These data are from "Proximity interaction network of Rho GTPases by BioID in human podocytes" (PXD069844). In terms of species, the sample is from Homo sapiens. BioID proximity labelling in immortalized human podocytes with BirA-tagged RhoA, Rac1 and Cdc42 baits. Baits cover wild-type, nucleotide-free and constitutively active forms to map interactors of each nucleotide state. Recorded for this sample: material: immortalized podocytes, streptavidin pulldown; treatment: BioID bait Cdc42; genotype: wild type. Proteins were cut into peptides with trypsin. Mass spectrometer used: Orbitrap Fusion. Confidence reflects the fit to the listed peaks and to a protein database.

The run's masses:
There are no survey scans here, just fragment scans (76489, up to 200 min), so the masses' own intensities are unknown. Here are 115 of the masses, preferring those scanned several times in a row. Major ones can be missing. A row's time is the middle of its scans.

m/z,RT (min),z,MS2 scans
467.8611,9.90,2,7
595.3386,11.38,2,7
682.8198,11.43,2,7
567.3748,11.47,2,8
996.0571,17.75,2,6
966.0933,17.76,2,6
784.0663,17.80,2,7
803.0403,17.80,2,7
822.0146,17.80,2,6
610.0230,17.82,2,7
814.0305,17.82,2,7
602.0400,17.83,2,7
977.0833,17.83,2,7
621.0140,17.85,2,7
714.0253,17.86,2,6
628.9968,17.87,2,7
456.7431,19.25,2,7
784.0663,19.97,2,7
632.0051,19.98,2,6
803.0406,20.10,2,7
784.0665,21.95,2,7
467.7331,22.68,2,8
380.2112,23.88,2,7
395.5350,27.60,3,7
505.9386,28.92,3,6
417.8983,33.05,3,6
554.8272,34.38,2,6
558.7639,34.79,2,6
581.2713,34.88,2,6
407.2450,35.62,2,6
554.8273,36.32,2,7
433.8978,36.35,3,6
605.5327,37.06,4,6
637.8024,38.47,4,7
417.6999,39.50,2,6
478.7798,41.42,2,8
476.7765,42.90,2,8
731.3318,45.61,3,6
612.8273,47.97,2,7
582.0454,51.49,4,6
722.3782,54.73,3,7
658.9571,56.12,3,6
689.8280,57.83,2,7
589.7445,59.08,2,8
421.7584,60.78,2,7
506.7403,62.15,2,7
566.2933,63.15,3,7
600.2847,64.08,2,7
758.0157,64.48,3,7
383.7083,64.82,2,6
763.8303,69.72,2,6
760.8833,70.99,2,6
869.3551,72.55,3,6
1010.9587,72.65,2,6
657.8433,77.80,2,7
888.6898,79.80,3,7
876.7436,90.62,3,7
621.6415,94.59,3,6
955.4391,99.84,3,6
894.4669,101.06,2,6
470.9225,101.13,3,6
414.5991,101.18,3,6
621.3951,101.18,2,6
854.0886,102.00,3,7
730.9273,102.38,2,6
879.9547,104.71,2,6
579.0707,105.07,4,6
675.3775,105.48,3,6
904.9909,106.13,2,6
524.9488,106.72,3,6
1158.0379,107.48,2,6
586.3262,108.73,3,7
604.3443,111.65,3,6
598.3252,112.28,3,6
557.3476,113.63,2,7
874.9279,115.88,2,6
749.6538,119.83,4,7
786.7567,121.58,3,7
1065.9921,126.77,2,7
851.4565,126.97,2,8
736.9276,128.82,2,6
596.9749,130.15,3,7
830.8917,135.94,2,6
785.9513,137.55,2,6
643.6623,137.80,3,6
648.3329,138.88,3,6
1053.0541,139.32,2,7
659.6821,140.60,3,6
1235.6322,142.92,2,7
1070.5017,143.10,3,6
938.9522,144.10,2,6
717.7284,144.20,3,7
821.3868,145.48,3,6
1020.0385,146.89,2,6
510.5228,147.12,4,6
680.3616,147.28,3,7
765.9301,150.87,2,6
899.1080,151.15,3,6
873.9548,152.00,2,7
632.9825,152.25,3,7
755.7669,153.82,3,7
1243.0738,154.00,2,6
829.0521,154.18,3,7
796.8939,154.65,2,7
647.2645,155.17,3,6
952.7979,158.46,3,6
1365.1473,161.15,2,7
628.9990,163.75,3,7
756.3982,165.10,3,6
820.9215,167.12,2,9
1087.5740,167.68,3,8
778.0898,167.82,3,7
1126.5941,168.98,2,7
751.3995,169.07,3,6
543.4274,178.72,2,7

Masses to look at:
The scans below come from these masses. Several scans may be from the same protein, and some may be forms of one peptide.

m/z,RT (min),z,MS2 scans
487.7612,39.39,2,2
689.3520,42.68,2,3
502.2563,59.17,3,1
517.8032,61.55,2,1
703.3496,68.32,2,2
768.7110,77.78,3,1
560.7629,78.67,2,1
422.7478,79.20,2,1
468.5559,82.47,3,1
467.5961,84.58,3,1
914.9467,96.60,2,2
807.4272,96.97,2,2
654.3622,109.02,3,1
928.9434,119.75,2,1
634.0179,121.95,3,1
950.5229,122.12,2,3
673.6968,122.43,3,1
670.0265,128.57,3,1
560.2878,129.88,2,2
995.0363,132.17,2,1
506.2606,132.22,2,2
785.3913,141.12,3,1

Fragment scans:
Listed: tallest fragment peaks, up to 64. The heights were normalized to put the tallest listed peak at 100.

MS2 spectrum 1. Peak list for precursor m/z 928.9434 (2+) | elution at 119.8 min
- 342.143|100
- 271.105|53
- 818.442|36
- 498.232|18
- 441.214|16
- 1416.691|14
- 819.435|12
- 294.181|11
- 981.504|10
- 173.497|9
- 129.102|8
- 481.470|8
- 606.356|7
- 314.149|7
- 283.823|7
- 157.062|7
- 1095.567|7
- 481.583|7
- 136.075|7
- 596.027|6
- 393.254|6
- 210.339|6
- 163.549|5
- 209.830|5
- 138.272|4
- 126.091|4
Peak identities:
y2: 294.18
y3: 393.25
y5: 606.36
y7: 818.44
y8: 981.50
y9: 1095.57
y12: 1416.69
b2: 157.06
b3: 271.11
b4: 342.14
b5: 441.21
b6: 498.23
y1-H2O: 129.10
a4: 314.15
imm(Y): 136.08
Assignment: [Formyl]-GANAVGYTNYPDNVVFK
Confidence: 90%

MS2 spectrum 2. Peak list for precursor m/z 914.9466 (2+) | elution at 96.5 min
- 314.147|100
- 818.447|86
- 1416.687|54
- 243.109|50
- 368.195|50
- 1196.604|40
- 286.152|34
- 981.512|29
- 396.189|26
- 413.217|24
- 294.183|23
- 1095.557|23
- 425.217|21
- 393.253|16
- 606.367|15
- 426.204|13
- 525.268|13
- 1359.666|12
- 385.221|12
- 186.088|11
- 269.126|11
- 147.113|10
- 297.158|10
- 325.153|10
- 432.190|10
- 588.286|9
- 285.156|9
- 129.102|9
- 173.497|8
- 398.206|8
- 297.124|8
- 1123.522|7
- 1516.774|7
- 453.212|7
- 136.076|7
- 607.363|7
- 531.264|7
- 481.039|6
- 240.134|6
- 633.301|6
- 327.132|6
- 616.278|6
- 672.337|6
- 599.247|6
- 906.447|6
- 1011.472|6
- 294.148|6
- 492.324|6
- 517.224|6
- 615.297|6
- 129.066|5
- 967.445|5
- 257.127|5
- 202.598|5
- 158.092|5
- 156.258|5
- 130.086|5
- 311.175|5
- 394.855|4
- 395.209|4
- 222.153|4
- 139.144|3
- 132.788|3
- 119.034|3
Compared with scan 1, the neutral mass is about 27.99 Da lighter. Recurring here: scan 1's y2, y3, y5, y7, y8, y9 and y12. Moved by the same mass: that scan's b2 to 129.07, b3 to 243.11, b4 to 314.15, b5 to 413.22.
Peak identities:
y1: 147.11
y2: 294.18
y3: 393.25
y4: 492.32
y5: 606.37
y7: 818.45
y8: 981.51
y9: 1095.56
y10: 1196.60
y11: 1359.67
y12: 1416.69
b2: 129.07
b3: 243.11
b4: 314.15
b5: 413.22
b7: 633.30
b10: 1011.47
y1-H2O: 129.10
y1-NH3: 130.09
b4-NH3: 297.12
b5-H2O: 395.21
b5-NH3: 396.19
b6-NH3: 453.21
b7-H2O: 615.30
b7-NH3: 616.28
a4: 286.15
a5: 385.22
precursor-NH3^2: 906.45
AN-CO internal: 158.09
AN internal: 186.09
ANA internal: 257.13
NAV internal: 285.16
PDN internal: 327.13
PDNV internal: 426.20
PDNVV internal: 525.27
PDNVVF internal: 672.34
imm(Y): 136.08
Assignment: GANAVGYTNYPDNVVFK
Confidence: 99%

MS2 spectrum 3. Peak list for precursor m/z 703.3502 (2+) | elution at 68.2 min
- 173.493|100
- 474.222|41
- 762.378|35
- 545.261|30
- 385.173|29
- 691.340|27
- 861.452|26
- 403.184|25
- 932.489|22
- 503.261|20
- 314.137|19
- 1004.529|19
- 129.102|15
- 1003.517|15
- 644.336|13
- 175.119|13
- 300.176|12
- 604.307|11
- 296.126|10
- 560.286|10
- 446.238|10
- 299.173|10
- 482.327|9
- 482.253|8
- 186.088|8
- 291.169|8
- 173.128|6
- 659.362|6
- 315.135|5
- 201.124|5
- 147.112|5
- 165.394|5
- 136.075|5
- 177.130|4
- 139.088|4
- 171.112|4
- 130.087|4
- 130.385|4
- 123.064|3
Peak identities:
y1: 175.12
y4: 446.24
y5: 503.26
y6: 604.31
y7: 691.34
y8: 762.38
y9: 861.45
y10: 932.49
y11: 1003.52
b4: 403.18
b5: 474.22
b6: 545.26
b7: 644.34
b3-H2O: 314.14
b4-H2O: 385.17
AV internal: 171.11
y11 13C: 1004.53
Assignment: [Formyl]-TTTAAAVASTGPSSR
Confidence: 90%

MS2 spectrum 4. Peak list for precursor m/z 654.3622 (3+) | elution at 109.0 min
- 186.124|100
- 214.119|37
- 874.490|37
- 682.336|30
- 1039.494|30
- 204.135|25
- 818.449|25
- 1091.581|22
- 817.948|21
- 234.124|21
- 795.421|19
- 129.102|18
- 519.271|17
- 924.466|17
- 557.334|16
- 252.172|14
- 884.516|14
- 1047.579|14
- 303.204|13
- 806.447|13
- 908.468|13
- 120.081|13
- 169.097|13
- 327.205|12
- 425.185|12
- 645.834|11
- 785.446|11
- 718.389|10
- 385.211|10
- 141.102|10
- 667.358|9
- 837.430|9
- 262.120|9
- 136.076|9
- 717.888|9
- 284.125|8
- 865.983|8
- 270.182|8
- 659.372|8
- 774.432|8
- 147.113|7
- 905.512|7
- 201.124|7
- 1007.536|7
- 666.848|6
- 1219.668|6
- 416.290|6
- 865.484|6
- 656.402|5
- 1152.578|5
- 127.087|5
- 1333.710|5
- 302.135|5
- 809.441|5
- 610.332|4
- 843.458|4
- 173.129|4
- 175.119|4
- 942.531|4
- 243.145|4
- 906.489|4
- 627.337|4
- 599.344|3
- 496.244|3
Peak identities:
y1: 147.11
y2: 204.14
y3: 303.20
y4: 416.29
y6: 659.37
y7: 806.45
y8: 905.51
y10: 1091.58
y11: 1219.67
y11^2: 610.33
y12: 1333.71
y12^2: 667.36
y13^2: 717.89
y14^2: 774.43
y15^2: 817.95
y16^2: 874.49
b2: 214.12
b3: 327.21
y1-H2O: 129.10
y15-NH3^2: 809.44
y16-H2O^2: 865.48
y16-NH3^2: 865.98
a2: 186.12
LS-CO internal: 173.13
LS internal: 201.12
FN-CO internal: 234.12
NK internal: 243.15
FN internal: 262.12
LVG internal: 270.18
imm(F): 120.08
y13^2 13C: 718.39
y15^2 13C: 818.45
Assignment: NVLSLTNKGEVFNELVGK
Confidence: 99%

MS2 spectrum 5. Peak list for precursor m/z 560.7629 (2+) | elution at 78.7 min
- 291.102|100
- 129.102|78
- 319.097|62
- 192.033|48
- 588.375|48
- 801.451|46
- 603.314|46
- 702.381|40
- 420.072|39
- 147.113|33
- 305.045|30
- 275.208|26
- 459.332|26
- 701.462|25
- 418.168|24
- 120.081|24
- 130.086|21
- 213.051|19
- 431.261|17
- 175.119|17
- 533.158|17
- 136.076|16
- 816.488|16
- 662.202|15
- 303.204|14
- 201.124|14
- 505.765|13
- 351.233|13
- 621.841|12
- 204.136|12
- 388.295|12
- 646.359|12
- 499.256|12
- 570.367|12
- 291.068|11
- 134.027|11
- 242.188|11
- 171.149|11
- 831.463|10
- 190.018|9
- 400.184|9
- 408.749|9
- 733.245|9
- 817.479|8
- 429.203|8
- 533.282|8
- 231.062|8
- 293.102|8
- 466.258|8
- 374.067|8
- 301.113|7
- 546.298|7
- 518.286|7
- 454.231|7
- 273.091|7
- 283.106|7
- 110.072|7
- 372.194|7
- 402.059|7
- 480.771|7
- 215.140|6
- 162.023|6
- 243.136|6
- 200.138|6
Peak identities:
y1: 147.11
y2: 275.21
y3: 388.30
y4: 459.33
y5: 588.38
y6: 701.46
y6^2: 351.23
y7: 816.49
y7^2: 408.75
y8^2: 466.26
b1: 190.02
b2: 305.05
b3: 420.07
b4: 533.16
b5: 662.20
b6: 733.25
y1-H2O: 129.10
y1-NH3: 130.09
y5-H2O: 570.37
b3-H2O: 402.06
a1: 162.02
DLEA internal: 429.20
Assignment: [Formyl]-C[Carboxymethyl]DDLEALKK
Confidence: 90%

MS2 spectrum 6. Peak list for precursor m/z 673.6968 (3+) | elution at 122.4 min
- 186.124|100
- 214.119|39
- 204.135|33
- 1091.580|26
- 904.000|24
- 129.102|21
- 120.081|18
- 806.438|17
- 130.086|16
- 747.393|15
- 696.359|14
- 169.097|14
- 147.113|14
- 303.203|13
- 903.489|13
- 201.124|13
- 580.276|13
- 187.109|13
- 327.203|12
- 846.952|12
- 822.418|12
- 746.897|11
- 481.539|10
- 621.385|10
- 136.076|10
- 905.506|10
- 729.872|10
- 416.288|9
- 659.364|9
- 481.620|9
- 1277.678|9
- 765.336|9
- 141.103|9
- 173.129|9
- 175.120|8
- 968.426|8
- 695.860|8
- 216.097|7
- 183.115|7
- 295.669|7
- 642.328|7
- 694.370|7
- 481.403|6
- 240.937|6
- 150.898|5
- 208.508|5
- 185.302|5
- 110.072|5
Against scan 4, the neutral mass is about 58.00 Da heavier. The peaks in common include that scan's b3, y1, y2, y3, y4, y7, y8 and y10. Moved by the same mass, divided by the ion's charge: that scan's y11 to 1277.68, y12^2 to 696.36, y13^2 to 746.90, y15^2 to 846.95, y16^2 to 903.49.
Peak identities:
y1: 147.11
y2: 204.14
y3: 303.20
y4: 416.29
y7: 806.44
y8: 905.51
y10: 1091.58
y11: 1277.68
y12^2: 696.36
y13^2: 746.90
y15^2: 846.95
y16^2: 903.49
b2: 214.12
b3: 327.20
y1-H2O: 129.10
y1-NH3: 130.09
y2-NH3: 187.11
a2: 186.12
LS-CO internal: 173.13
LS-H2O internal: 183.12
LS internal: 201.12
TN internal: 216.10
imm(F): 120.08
y13^2 13C: 747.39
Assignment: NVLSLTNK[Carboxymethyl]GEVFNELVGK
Confidence: 75%

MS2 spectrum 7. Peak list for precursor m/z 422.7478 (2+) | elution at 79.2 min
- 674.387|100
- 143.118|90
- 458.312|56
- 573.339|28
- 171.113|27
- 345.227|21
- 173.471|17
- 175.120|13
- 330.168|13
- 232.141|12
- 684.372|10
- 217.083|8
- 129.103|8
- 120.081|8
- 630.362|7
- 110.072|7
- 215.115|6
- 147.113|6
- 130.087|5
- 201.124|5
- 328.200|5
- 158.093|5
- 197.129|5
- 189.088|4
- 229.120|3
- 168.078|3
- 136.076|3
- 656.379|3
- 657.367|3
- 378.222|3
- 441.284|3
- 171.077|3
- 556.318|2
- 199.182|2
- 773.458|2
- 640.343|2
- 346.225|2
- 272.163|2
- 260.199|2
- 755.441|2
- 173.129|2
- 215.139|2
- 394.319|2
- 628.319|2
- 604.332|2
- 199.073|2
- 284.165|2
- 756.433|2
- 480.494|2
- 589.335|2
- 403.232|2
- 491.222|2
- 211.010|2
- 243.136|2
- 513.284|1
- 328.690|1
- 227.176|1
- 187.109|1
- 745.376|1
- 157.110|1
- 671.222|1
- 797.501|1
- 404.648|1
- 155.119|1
Peak identities:
y1: 175.12
y2: 232.14
y3: 345.23
y4: 458.31
y5: 573.34
y6: 674.39
y7: 773.46
b2: 171.11
b3: 272.16
y1-H2O: 157.11
y1-NH3: 158.09
y2-NH3: 215.12
y3-NH3: 328.20
y4-NH3: 441.28
y5-NH3: 556.32
y6-H2O: 656.38
y6-NH3: 657.37
y6-H2O^2: 328.69
y7-H2O: 755.44
y7-NH3: 756.43
y7-H2O^2: 378.22
a2: 143.12
VT-CO internal: 173.13
TD-CO internal: 189.09
TD-H2O internal: 199.07
LL-CO internal: 199.18
VT internal: 201.12
TD internal: 217.08
LL internal: 227.18
DL internal: 229.12
TDL internal: 330.17
Assignment: AVTDLLGR
Confidence: 99%

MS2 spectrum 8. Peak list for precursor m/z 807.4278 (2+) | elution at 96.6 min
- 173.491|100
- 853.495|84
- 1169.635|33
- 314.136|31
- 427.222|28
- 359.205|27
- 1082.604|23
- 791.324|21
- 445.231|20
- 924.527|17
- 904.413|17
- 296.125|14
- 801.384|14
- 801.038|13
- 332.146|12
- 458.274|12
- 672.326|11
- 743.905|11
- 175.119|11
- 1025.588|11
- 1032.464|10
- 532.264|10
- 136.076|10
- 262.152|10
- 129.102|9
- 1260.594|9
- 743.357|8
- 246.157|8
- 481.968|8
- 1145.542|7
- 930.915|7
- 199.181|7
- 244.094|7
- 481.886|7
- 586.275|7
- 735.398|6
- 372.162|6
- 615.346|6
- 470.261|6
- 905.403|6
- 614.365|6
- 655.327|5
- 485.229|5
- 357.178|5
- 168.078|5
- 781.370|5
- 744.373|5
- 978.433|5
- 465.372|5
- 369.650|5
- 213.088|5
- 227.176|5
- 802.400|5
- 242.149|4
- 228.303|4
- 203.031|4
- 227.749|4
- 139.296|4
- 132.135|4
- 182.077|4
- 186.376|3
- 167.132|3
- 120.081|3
Peak identities:
y1: 175.12
y2: 262.15
y3: 359.21
y4: 458.27
y6: 614.37
y9: 853.50
y10: 924.53
y11: 1025.59
y12: 1082.60
y13: 1169.64
b3: 332.15
b4: 445.23
b5: 532.26
b2-H2O: 213.09
b3-H2O: 314.14
b4-H2O: 427.22
b7-H2O: 672.33
b8-H2O: 743.36
Assignment: [Formyl]-TTTLSGTAPAAGVVPSR
Confidence: 80%

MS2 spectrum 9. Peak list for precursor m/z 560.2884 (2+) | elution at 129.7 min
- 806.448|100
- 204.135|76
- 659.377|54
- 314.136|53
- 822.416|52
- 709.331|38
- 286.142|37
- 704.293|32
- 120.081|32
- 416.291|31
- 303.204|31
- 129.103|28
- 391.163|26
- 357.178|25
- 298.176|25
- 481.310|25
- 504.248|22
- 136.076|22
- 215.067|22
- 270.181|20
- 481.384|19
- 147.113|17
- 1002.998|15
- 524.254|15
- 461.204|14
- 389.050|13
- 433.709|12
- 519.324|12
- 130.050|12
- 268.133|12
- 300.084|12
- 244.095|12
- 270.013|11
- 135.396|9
Relative to scan 4, the neutral mass is about 841.50 Da lighter. The peaks in common include that scan's y1, y2, y3, y4, y6 and y7.
Peak identities:
y1: 147.11
y2: 204.14
y3: 303.20
y4: 416.29
y6: 659.38
y7: 806.45
b2: 215.07
b3: 314.14
b4: 461.20
b6: 704.29
y1-H2O: 129.10
a3: 286.14
NE internal: 244.10
LVG internal: 270.18
NEL internal: 357.18
FNE internal: 391.16
FNEL internal: 504.25
imm(F): 120.08
Assignment: [Formyl]-GEVFNELVGK
Confidence: 90%

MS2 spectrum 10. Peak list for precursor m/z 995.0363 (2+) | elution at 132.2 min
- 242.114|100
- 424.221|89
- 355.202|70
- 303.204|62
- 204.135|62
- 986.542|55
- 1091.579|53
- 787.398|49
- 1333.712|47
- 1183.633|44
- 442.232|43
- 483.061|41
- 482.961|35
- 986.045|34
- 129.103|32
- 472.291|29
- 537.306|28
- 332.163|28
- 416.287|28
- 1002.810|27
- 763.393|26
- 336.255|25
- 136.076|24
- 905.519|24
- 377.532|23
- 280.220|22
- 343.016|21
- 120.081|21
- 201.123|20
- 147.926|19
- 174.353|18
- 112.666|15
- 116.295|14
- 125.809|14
Relative to scan 4, this peptide measures about 27.99 Da heavier. Recurring here: scan 4's y2, y3, y4, y8, y10 and y12. Shifted by that mass: that scan's b2 to 242.11, b3 to 355.20.
Peak identities:
y2: 204.14
y3: 303.20
y4: 416.29
y8: 905.52
y10: 1091.58
y12: 1333.71
b2: 242.11
b3: 355.20
b4: 442.23
b11: 1183.63
b14^2: 787.40
y1-H2O: 129.10
b4-H2O: 424.22
b5-H2O: 537.31
precursor-H2O^2: 986.05
LS internal: 201.12
imm(F): 120.08
precursor-H2O^2 13C: 986.54
Assignment: [Formyl]-NVLSLTNKGEVFNELVGK
Confidence: 85%

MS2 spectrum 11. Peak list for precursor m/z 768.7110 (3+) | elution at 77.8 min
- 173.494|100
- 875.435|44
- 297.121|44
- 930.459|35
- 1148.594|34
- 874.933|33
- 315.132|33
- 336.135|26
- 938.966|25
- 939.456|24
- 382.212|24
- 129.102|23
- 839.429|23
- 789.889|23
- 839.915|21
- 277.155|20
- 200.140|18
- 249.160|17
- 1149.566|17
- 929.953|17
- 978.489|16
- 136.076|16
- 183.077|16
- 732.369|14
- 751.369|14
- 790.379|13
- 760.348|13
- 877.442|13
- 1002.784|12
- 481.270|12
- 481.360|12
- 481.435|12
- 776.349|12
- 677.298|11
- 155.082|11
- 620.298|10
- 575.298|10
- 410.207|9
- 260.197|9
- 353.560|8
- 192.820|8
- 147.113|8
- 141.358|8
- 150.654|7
Peak identities:
y1: 147.11
y5: 620.30
y7: 877.44
y8: 978.49
y10: 1148.59
y13^2: 732.37
y14^2: 789.89
y15^2: 839.43
y16^2: 874.93
y17^2: 938.97
b3: 315.13
y1-H2O: 129.10
y17-H2O^2: 929.95
y17-NH3^2: 930.46
b2-H2O: 183.08
b3-H2O: 297.12
b4-H2O: 410.21
y16^2 13C: 875.44
Assignment: EANIQAVDSEVGLTKEDTQEK
Confidence: 99%

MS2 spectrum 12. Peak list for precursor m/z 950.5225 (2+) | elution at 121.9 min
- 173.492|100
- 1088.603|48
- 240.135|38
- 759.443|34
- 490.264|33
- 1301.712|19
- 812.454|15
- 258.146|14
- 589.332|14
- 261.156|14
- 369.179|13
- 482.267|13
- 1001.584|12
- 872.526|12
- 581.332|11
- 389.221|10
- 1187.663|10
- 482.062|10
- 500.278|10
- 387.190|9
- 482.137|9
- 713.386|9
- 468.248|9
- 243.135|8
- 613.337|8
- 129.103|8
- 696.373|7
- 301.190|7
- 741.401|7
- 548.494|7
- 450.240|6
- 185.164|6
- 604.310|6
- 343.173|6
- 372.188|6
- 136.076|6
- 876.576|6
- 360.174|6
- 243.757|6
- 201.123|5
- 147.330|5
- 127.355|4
Peak identities:
y3: 261.16
y4: 389.22
y5: 490.26
y6: 589.33
y8: 759.44
y9: 872.53
y10: 1001.58
y11: 1088.60
y12: 1187.66
y13: 1301.71
b3: 258.15
b5: 500.28
b7: 713.39
b8: 812.45
y1-H2O: 129.10
y4-NH3: 372.19
b3-H2O: 240.14
b5-H2O: 482.27
b6-H2O: 581.33
TV internal: 201.12
IE internal: 243.14
SELG internal: 387.19
Assignment: GTVIEVNVSELGLVTQGGK
Confidence: 98%

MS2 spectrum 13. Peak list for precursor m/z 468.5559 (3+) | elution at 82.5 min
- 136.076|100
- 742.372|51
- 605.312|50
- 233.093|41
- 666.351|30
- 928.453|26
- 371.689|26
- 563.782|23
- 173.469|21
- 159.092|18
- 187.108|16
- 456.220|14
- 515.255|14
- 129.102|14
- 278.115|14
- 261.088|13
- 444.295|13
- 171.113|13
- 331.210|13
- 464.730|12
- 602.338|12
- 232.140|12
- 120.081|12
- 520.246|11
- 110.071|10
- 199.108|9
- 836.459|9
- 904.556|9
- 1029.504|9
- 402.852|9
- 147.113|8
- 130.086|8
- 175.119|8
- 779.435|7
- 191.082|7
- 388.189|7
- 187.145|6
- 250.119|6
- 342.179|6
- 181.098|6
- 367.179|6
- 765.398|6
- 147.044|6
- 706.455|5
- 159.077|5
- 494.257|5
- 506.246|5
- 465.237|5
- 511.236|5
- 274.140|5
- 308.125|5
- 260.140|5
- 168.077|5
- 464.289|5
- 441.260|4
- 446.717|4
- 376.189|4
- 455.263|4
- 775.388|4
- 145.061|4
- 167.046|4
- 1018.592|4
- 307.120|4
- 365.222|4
Peak identities:
y1: 175.12
y2: 232.14
y3: 331.21
y4: 444.30
y5: 605.31
y6: 742.37
y6^2: 371.69
y7: 928.45
y7^2: 464.73
y8: 1029.50
y8^2: 515.26
y9^2: 563.78
y9^3: 376.19
b2: 278.12
y7-NH3^2: 456.22
y8-H2O^2: 506.25
b2-NH3: 261.09
a2: 250.12
PT-CO internal: 171.11
PT-H2O internal: 181.10
PT internal: 199.11
HC[Carboxymethyl]IV internal: 511.24
imm(H): 110.07
imm(Y): 136.08
imm(W): 159.09
Assignment: YNPTWHC[Carboxymethyl]IVGR
Confidence: 99%

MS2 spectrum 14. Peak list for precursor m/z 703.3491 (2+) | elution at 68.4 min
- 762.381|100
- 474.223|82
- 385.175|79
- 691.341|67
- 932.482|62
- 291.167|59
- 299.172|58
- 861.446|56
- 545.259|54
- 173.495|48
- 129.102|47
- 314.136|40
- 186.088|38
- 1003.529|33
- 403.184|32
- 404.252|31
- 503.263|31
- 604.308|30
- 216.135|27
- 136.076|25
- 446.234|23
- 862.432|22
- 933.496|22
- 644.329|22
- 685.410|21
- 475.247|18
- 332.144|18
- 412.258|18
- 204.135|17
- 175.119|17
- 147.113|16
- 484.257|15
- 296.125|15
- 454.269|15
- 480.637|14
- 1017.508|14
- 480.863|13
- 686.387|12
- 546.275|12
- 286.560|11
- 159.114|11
The same precursor as scan 3 and at about the same time. The peaks in common include scan 3's y4, y5, y6, y7, y8, y9, y10 and y11.
Peak identities:
y1: 175.12
y4: 446.23
y5: 503.26
y6: 604.31
y7: 691.34
y8: 762.38
y9: 861.45
y10: 932.48
y11: 1003.53
b3: 332.14
b4: 403.18
b5: 474.22
b6: 545.26
b7: 644.33
b3-H2O: 314.14
b4-H2O: 385.18
Assignment: [Formyl]-TTTAAAVASTGPSSR
Confidence: 90%

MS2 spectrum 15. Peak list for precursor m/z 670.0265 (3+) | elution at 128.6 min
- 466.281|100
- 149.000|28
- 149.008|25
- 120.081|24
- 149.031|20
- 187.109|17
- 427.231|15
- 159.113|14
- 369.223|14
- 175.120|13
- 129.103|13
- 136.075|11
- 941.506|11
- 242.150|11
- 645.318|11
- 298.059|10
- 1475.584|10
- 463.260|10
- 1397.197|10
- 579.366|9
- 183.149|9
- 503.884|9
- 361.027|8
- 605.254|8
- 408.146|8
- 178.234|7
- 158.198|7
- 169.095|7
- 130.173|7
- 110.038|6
Peak identities:
y1: 175.12
y3: 369.22
y4: 466.28
y5: 579.37
y8: 941.51
b2: 187.11
b2-H2O: 169.10
a2: 159.11
LQ internal: 242.15
Assignment: SVLQAAAAAAAAASM[Oxidation]QLPPPR
Confidence: 90%

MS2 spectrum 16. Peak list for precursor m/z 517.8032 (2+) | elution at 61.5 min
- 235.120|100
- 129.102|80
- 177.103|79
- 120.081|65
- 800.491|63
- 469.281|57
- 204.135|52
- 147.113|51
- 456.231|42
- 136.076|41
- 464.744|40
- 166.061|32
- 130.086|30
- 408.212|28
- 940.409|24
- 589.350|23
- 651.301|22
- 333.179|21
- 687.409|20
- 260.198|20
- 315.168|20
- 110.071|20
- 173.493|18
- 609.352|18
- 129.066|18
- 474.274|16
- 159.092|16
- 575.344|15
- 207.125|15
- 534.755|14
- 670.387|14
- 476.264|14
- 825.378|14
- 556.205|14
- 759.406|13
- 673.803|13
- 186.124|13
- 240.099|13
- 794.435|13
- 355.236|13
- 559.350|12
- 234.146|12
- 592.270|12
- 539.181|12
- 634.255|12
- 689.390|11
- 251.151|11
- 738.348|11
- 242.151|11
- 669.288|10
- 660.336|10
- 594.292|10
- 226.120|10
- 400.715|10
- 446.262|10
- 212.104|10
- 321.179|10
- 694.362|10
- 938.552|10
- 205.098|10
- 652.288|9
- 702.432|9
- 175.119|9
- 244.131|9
Peak identities:
y1: 147.11
y4: 446.26
y5: 559.35
y6: 687.41
y7: 800.49
b2: 235.12
b4: 476.26
b5: 589.35
y1-H2O: 129.10
y1-NH3: 130.09
y6-NH3: 670.39
a2: 207.13
IQI internal: 355.24
imm(H): 110.07
Assignment: HPIQITTPK
Confidence: 98%

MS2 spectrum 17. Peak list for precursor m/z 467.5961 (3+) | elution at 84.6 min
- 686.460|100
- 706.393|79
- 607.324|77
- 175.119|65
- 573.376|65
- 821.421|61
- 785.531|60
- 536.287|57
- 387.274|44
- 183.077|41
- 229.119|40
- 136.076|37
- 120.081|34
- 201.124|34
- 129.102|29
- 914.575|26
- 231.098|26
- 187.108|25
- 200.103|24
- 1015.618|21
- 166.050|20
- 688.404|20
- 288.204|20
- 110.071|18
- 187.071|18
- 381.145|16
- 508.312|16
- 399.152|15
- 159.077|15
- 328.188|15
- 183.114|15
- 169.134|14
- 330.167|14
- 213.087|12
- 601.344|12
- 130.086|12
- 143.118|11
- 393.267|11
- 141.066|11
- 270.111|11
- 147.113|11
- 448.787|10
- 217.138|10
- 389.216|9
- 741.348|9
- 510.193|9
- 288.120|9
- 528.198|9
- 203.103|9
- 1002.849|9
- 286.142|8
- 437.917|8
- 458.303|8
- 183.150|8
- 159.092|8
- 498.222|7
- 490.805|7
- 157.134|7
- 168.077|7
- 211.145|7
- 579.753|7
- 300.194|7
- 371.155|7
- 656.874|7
Peak identities:
y1: 175.12
y2: 288.20
y3: 387.27
y4: 573.38
y5: 686.46
y6: 785.53
y6^2: 393.27
y7: 914.58
y8: 1015.62
y8^2: 508.31
y10^2: 601.34
b2: 200.10
y7-H2O^2: 448.79
b2-NH3: 183.08
GET-H2O internal: 270.11
GET internal: 288.12
TEV internal: 330.17
Assignment: AQGETEVLK[Carboxymethyl]VIR
Confidence: 75%

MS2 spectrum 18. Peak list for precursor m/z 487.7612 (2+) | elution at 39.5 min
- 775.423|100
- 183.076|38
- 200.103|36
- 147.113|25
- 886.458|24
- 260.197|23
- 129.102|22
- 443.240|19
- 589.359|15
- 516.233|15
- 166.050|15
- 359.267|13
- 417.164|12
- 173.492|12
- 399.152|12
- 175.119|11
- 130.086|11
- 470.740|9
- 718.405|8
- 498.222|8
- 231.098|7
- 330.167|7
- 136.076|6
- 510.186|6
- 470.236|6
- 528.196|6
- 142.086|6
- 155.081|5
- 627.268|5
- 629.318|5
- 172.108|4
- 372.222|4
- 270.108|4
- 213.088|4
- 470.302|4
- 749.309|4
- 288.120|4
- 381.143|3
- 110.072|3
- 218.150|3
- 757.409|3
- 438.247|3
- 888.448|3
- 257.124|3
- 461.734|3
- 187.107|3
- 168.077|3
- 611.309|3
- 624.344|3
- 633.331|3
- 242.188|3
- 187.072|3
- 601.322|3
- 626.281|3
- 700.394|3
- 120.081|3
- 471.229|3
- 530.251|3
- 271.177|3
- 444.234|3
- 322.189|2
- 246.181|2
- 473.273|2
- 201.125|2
Peak identities:
y1: 147.11
y2: 260.20
y3: 359.27
y5: 589.36
y6: 718.41
y7: 775.42
b2: 200.10
b3: 257.12
y1-H2O: 129.10
y1-NH3: 130.09
y2-H2O: 242.19
y4-H2O: 470.30
y6-H2O: 700.39
y7-H2O: 757.41
y8-NH3: 886.46
y8-H2O^2: 443.24
b2-NH3: 183.08
a2: 172.11
GE internal: 187.07
ET-H2O internal: 213.09
ET internal: 231.10
GET-H2O internal: 270.11
GET internal: 288.12
TEV internal: 330.17
GETE internal: 417.16
Assignment: AQGETEVLK
Confidence: 99%

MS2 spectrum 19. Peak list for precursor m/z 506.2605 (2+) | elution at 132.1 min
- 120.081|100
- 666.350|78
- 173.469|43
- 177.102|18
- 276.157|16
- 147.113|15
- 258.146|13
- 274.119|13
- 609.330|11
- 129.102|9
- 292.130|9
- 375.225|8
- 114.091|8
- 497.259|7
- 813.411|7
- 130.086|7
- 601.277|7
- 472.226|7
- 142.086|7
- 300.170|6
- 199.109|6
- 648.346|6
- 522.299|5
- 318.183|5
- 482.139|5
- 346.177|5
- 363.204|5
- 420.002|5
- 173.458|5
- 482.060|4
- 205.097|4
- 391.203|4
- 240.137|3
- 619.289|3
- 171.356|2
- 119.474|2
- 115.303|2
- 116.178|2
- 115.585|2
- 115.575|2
Peak identities:
y1: 147.11
y2: 276.16
y3: 375.23
y4: 522.30
y5: 609.33
y6: 666.35
y7: 813.41
b1: 142.09
b2: 199.11
b3: 346.18
y1-H2O: 129.10
y1-NH3: 130.09
y2-H2O: 258.15
y6-H2O: 648.35
b5-H2O: 472.23
b6-H2O: 619.29
a1: 114.09
a3: 318.18
precursor-H2O^2: 497.26
GF-CO internal: 177.10
GF internal: 205.10
FGS-H2O internal: 274.12
FGS internal: 292.13
imm(F): 120.08
Assignment: [Formyl]-IGFGSFVEK
Confidence: 90%

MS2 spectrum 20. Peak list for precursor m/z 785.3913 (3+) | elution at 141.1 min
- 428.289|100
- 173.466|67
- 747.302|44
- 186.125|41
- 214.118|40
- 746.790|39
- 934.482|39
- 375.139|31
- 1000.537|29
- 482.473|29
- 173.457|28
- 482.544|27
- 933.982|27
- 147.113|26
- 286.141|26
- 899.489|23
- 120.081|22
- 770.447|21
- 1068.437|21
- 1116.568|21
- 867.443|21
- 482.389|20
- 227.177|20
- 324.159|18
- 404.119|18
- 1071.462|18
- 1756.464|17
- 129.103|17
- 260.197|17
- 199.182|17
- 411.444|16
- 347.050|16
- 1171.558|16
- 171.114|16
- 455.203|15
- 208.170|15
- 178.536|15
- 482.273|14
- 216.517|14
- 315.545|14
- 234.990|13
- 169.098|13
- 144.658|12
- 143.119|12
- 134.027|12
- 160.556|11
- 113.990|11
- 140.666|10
Peak identities:
y1: 147.11
y2: 260.20
y4: 428.29
y7: 770.45
y8: 899.49
y9: 1000.54
y17^2: 933.98
b2: 214.12
b3: 375.14
b9: 1071.46
y1-H2O: 129.10
a2: 186.13
PPE internal: 324.16
y17^2 13C: 934.48
Assignment: NVC[Carboxymethyl]LPPEMEVALTEDQVPALK
Confidence: 99%

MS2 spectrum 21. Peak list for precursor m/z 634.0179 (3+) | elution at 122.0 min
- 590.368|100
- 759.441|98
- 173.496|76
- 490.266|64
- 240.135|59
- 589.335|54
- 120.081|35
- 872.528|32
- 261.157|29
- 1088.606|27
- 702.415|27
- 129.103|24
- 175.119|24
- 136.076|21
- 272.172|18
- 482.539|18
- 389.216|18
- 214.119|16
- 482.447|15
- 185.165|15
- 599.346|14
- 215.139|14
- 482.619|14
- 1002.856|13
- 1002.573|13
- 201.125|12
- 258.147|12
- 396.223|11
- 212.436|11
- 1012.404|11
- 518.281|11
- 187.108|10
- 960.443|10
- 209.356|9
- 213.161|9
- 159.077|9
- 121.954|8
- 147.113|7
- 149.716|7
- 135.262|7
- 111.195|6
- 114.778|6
Same neutral mass as scan 12, at another charge and at about the same time. The peaks in common include that scan's b3, y3, y4, y5, y6, y8, y9 and y11.
Peak identities:
y1: 147.11
y3: 261.16
y4: 389.22
y5: 490.27
y6: 589.34
y7: 702.42
y8: 759.44
y9: 872.53
y11: 1088.61
b2: 159.08
b3: 258.15
b6: 599.35
y1-H2O: 129.10
y2-NH3: 187.11
b3-H2O: 240.14
VI-CO internal: 185.17
TV internal: 201.13
VI internal: 213.16
VN internal: 214.12
Assignment: GTVIEVNVSELGLVTQGGK
Confidence: 99%

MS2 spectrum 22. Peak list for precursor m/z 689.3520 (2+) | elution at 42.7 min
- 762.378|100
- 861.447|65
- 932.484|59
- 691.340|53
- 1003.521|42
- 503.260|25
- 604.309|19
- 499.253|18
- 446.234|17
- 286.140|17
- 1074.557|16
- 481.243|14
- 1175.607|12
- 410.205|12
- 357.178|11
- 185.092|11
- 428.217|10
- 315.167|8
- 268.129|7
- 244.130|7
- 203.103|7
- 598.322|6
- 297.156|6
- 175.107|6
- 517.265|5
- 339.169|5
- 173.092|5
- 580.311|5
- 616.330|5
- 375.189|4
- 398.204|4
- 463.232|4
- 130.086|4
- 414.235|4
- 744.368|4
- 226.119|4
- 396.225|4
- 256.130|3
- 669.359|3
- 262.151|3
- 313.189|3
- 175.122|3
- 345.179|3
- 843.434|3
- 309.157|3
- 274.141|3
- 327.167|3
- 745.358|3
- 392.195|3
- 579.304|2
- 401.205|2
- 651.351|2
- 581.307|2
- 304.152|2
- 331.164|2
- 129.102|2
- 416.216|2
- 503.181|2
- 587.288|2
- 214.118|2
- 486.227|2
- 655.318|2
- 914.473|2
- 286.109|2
Against scan 14, this peptide measures about 27.99 Da lighter. The peaks in common include that scan's y1, y4, y5, y6, y7, y8, y9 and y11. Moved by the same mass: that scan's b3 to 304.15, b4 to 375.19, b6 to 517.27, b7 to 616.33.
Peak identities:
y1: 175.12
y2: 262.15
y4: 446.23
y5: 503.26
y6: 604.31
y7: 691.34
y8: 762.38
y9: 861.45
y11: 1003.52
y12: 1074.56
y13: 1175.61
b2: 203.10
b3: 304.15
b4: 375.19
b6: 517.27
b7: 616.33
y6-NH3: 587.29
y8-H2O: 744.37
y8-NH3: 745.36
y9-H2O: 843.43
y13-H2O^2: 579.30
b2-H2O: 185.09
b3-H2O: 286.14
b4-H2O: 357.18
b5-H2O: 428.22
b6-H2O: 499.25
b7-H2O: 598.32
b8-H2O: 669.36
a2: 175.11
TA internal: 173.09
AAA internal: 214.12
TAA-H2O internal: 226.12
TAA internal: 244.13
TGP internal: 256.13
TTA internal: 274.14
AAAV internal: 313.19
TAAA internal: 315.17
TTAA internal: 345.18
Assignment: TTTAAAVASTGPSSR
Confidence: 99%

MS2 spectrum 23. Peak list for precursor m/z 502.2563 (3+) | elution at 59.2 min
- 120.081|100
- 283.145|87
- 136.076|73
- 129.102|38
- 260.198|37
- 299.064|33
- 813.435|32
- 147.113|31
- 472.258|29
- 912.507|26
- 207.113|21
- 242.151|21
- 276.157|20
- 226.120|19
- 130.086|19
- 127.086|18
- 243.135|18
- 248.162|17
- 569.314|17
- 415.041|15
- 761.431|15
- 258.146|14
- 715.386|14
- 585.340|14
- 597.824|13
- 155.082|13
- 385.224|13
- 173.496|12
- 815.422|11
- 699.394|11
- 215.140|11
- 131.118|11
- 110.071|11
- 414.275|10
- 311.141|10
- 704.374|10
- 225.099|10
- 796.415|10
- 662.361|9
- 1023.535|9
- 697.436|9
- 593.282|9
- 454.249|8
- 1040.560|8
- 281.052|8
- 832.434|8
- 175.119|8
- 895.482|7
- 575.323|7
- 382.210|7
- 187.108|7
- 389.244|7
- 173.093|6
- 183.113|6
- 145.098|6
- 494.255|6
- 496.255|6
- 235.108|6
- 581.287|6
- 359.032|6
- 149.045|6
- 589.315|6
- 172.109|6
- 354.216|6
Peak identities:
y1: 147.11
y2: 248.16
y3: 385.22
y4: 472.26
y5: 585.34
y6: 699.39
y7: 813.44
y8: 912.51
y9: 1040.56
y10^2: 569.31
y11^2: 597.82
b2: 311.14
b5: 593.28
y1-H2O: 129.10
y1-NH3: 130.09
y4-H2O: 454.25
y7-NH3: 796.42
y8-NH3: 895.48
y9-NH3: 1023.54
y11-NH3^2: 589.32
a2: 283.15
precursor-H2O^3: 496.26
GP-CO internal: 127.09
GP internal: 155.08
SH internal: 225.10
PQ internal: 226.12
GPQV internal: 382.21
imm(H): 110.07
imm(F): 120.08
imm(Y): 136.08
Assignment: FYGPQVNNISHTK
Confidence: 99%
Looks chimeric with: ATQEWLEK [z=2] - b2 173.09, y2 276.16, y3 389.24, y4 575.32, y5 704.37, y6 832.43

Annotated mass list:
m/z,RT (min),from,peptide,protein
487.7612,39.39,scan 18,AQGETEVLK,NSA2
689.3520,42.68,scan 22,TTTAAAVASTGPSSR,MAP4
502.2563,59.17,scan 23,FYGPQVNNISHTK,WASL
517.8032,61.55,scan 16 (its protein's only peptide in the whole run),HPIQITTPK,POLN (rests on one peptide)
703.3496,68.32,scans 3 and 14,[Formyl]-TTTAAAVASTGPSSR,MAP4
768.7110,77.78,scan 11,EANIQAVDSEVGLTKEDTQEK,SLK
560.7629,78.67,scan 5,[Formyl]-C[Carboxymethyl]DDLEALKK,ITGB1
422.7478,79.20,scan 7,AVTDLLGR,WASL
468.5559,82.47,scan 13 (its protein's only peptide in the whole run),YNPTWHC[Carboxymethyl]IVGR,DYNLL1 (or a close relative) (rests on one peptide)
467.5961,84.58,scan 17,AQGETEVLK[Carboxymethyl]VIR (uncertain),"NSA2, if the peptide is right"
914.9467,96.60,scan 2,GANAVGYTNYPDNVVFK,PC
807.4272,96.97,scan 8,[Formyl]-TTTLSGTAPAAGVVPSR (uncertain),"MAP4, if the peptide is right"
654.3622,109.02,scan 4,NVLSLTNKGEVFNELVGK,ITGB1
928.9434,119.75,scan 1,[Formyl]-GANAVGYTNYPDNVVFK,PC
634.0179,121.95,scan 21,GTVIEVNVSELGLVTQGGK,NSA2
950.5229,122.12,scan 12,GTVIEVNVSELGLVTQGGK,NSA2
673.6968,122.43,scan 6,NVLSLTNK[Carboxymethyl]GEVFNELVGK (uncertain),"ITGB1, if the peptide is right"
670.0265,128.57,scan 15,SVLQAAAAAAAAASM[Oxidation]QLPPPR,TOX4
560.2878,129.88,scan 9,[Formyl]-GEVFNELVGK,ITGB1
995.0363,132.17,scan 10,[Formyl]-NVLSLTNKGEVFNELVGK,ITGB1
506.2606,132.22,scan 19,[Formyl]-IGFGSFVEK,ITGB1 (or a close relative)
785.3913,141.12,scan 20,NVC[Carboxymethyl]LPPEMEVALTEDQVPALK,MAP4

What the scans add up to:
- Scans 3, 14, 20 and 22: 2 peptides of Microtubule-associated protein 4 (MAP4, P27816). These scans cover residues 533-553 and 810-824 of its 1152 residues. Scan 8 may belong here too.
- Scans 4, 5, 9, 10 and 19: 4 peptides of Integrin beta-1 (ITGB1, P05556). These scans cover residues 64-72, 182-190 and 221-238 of its 798 residues. 1 of the peptides could also come from a close relative. Scan 6 may belong here too.
- Scans 7 and 23: 2 peptides of Actin nucleation-promoting factor WASL (WASL, O00401). These scans cover residues 133-140 and 174-186 of its 505 residues.
- Scans 12, 18 and 21: 2 peptides of Ribosome biogenesis protein NSA2 homolog (NSA2, O95478). These scans cover residues 126-134 and 217-235 of its 260 residues. Scan 17 may belong here too.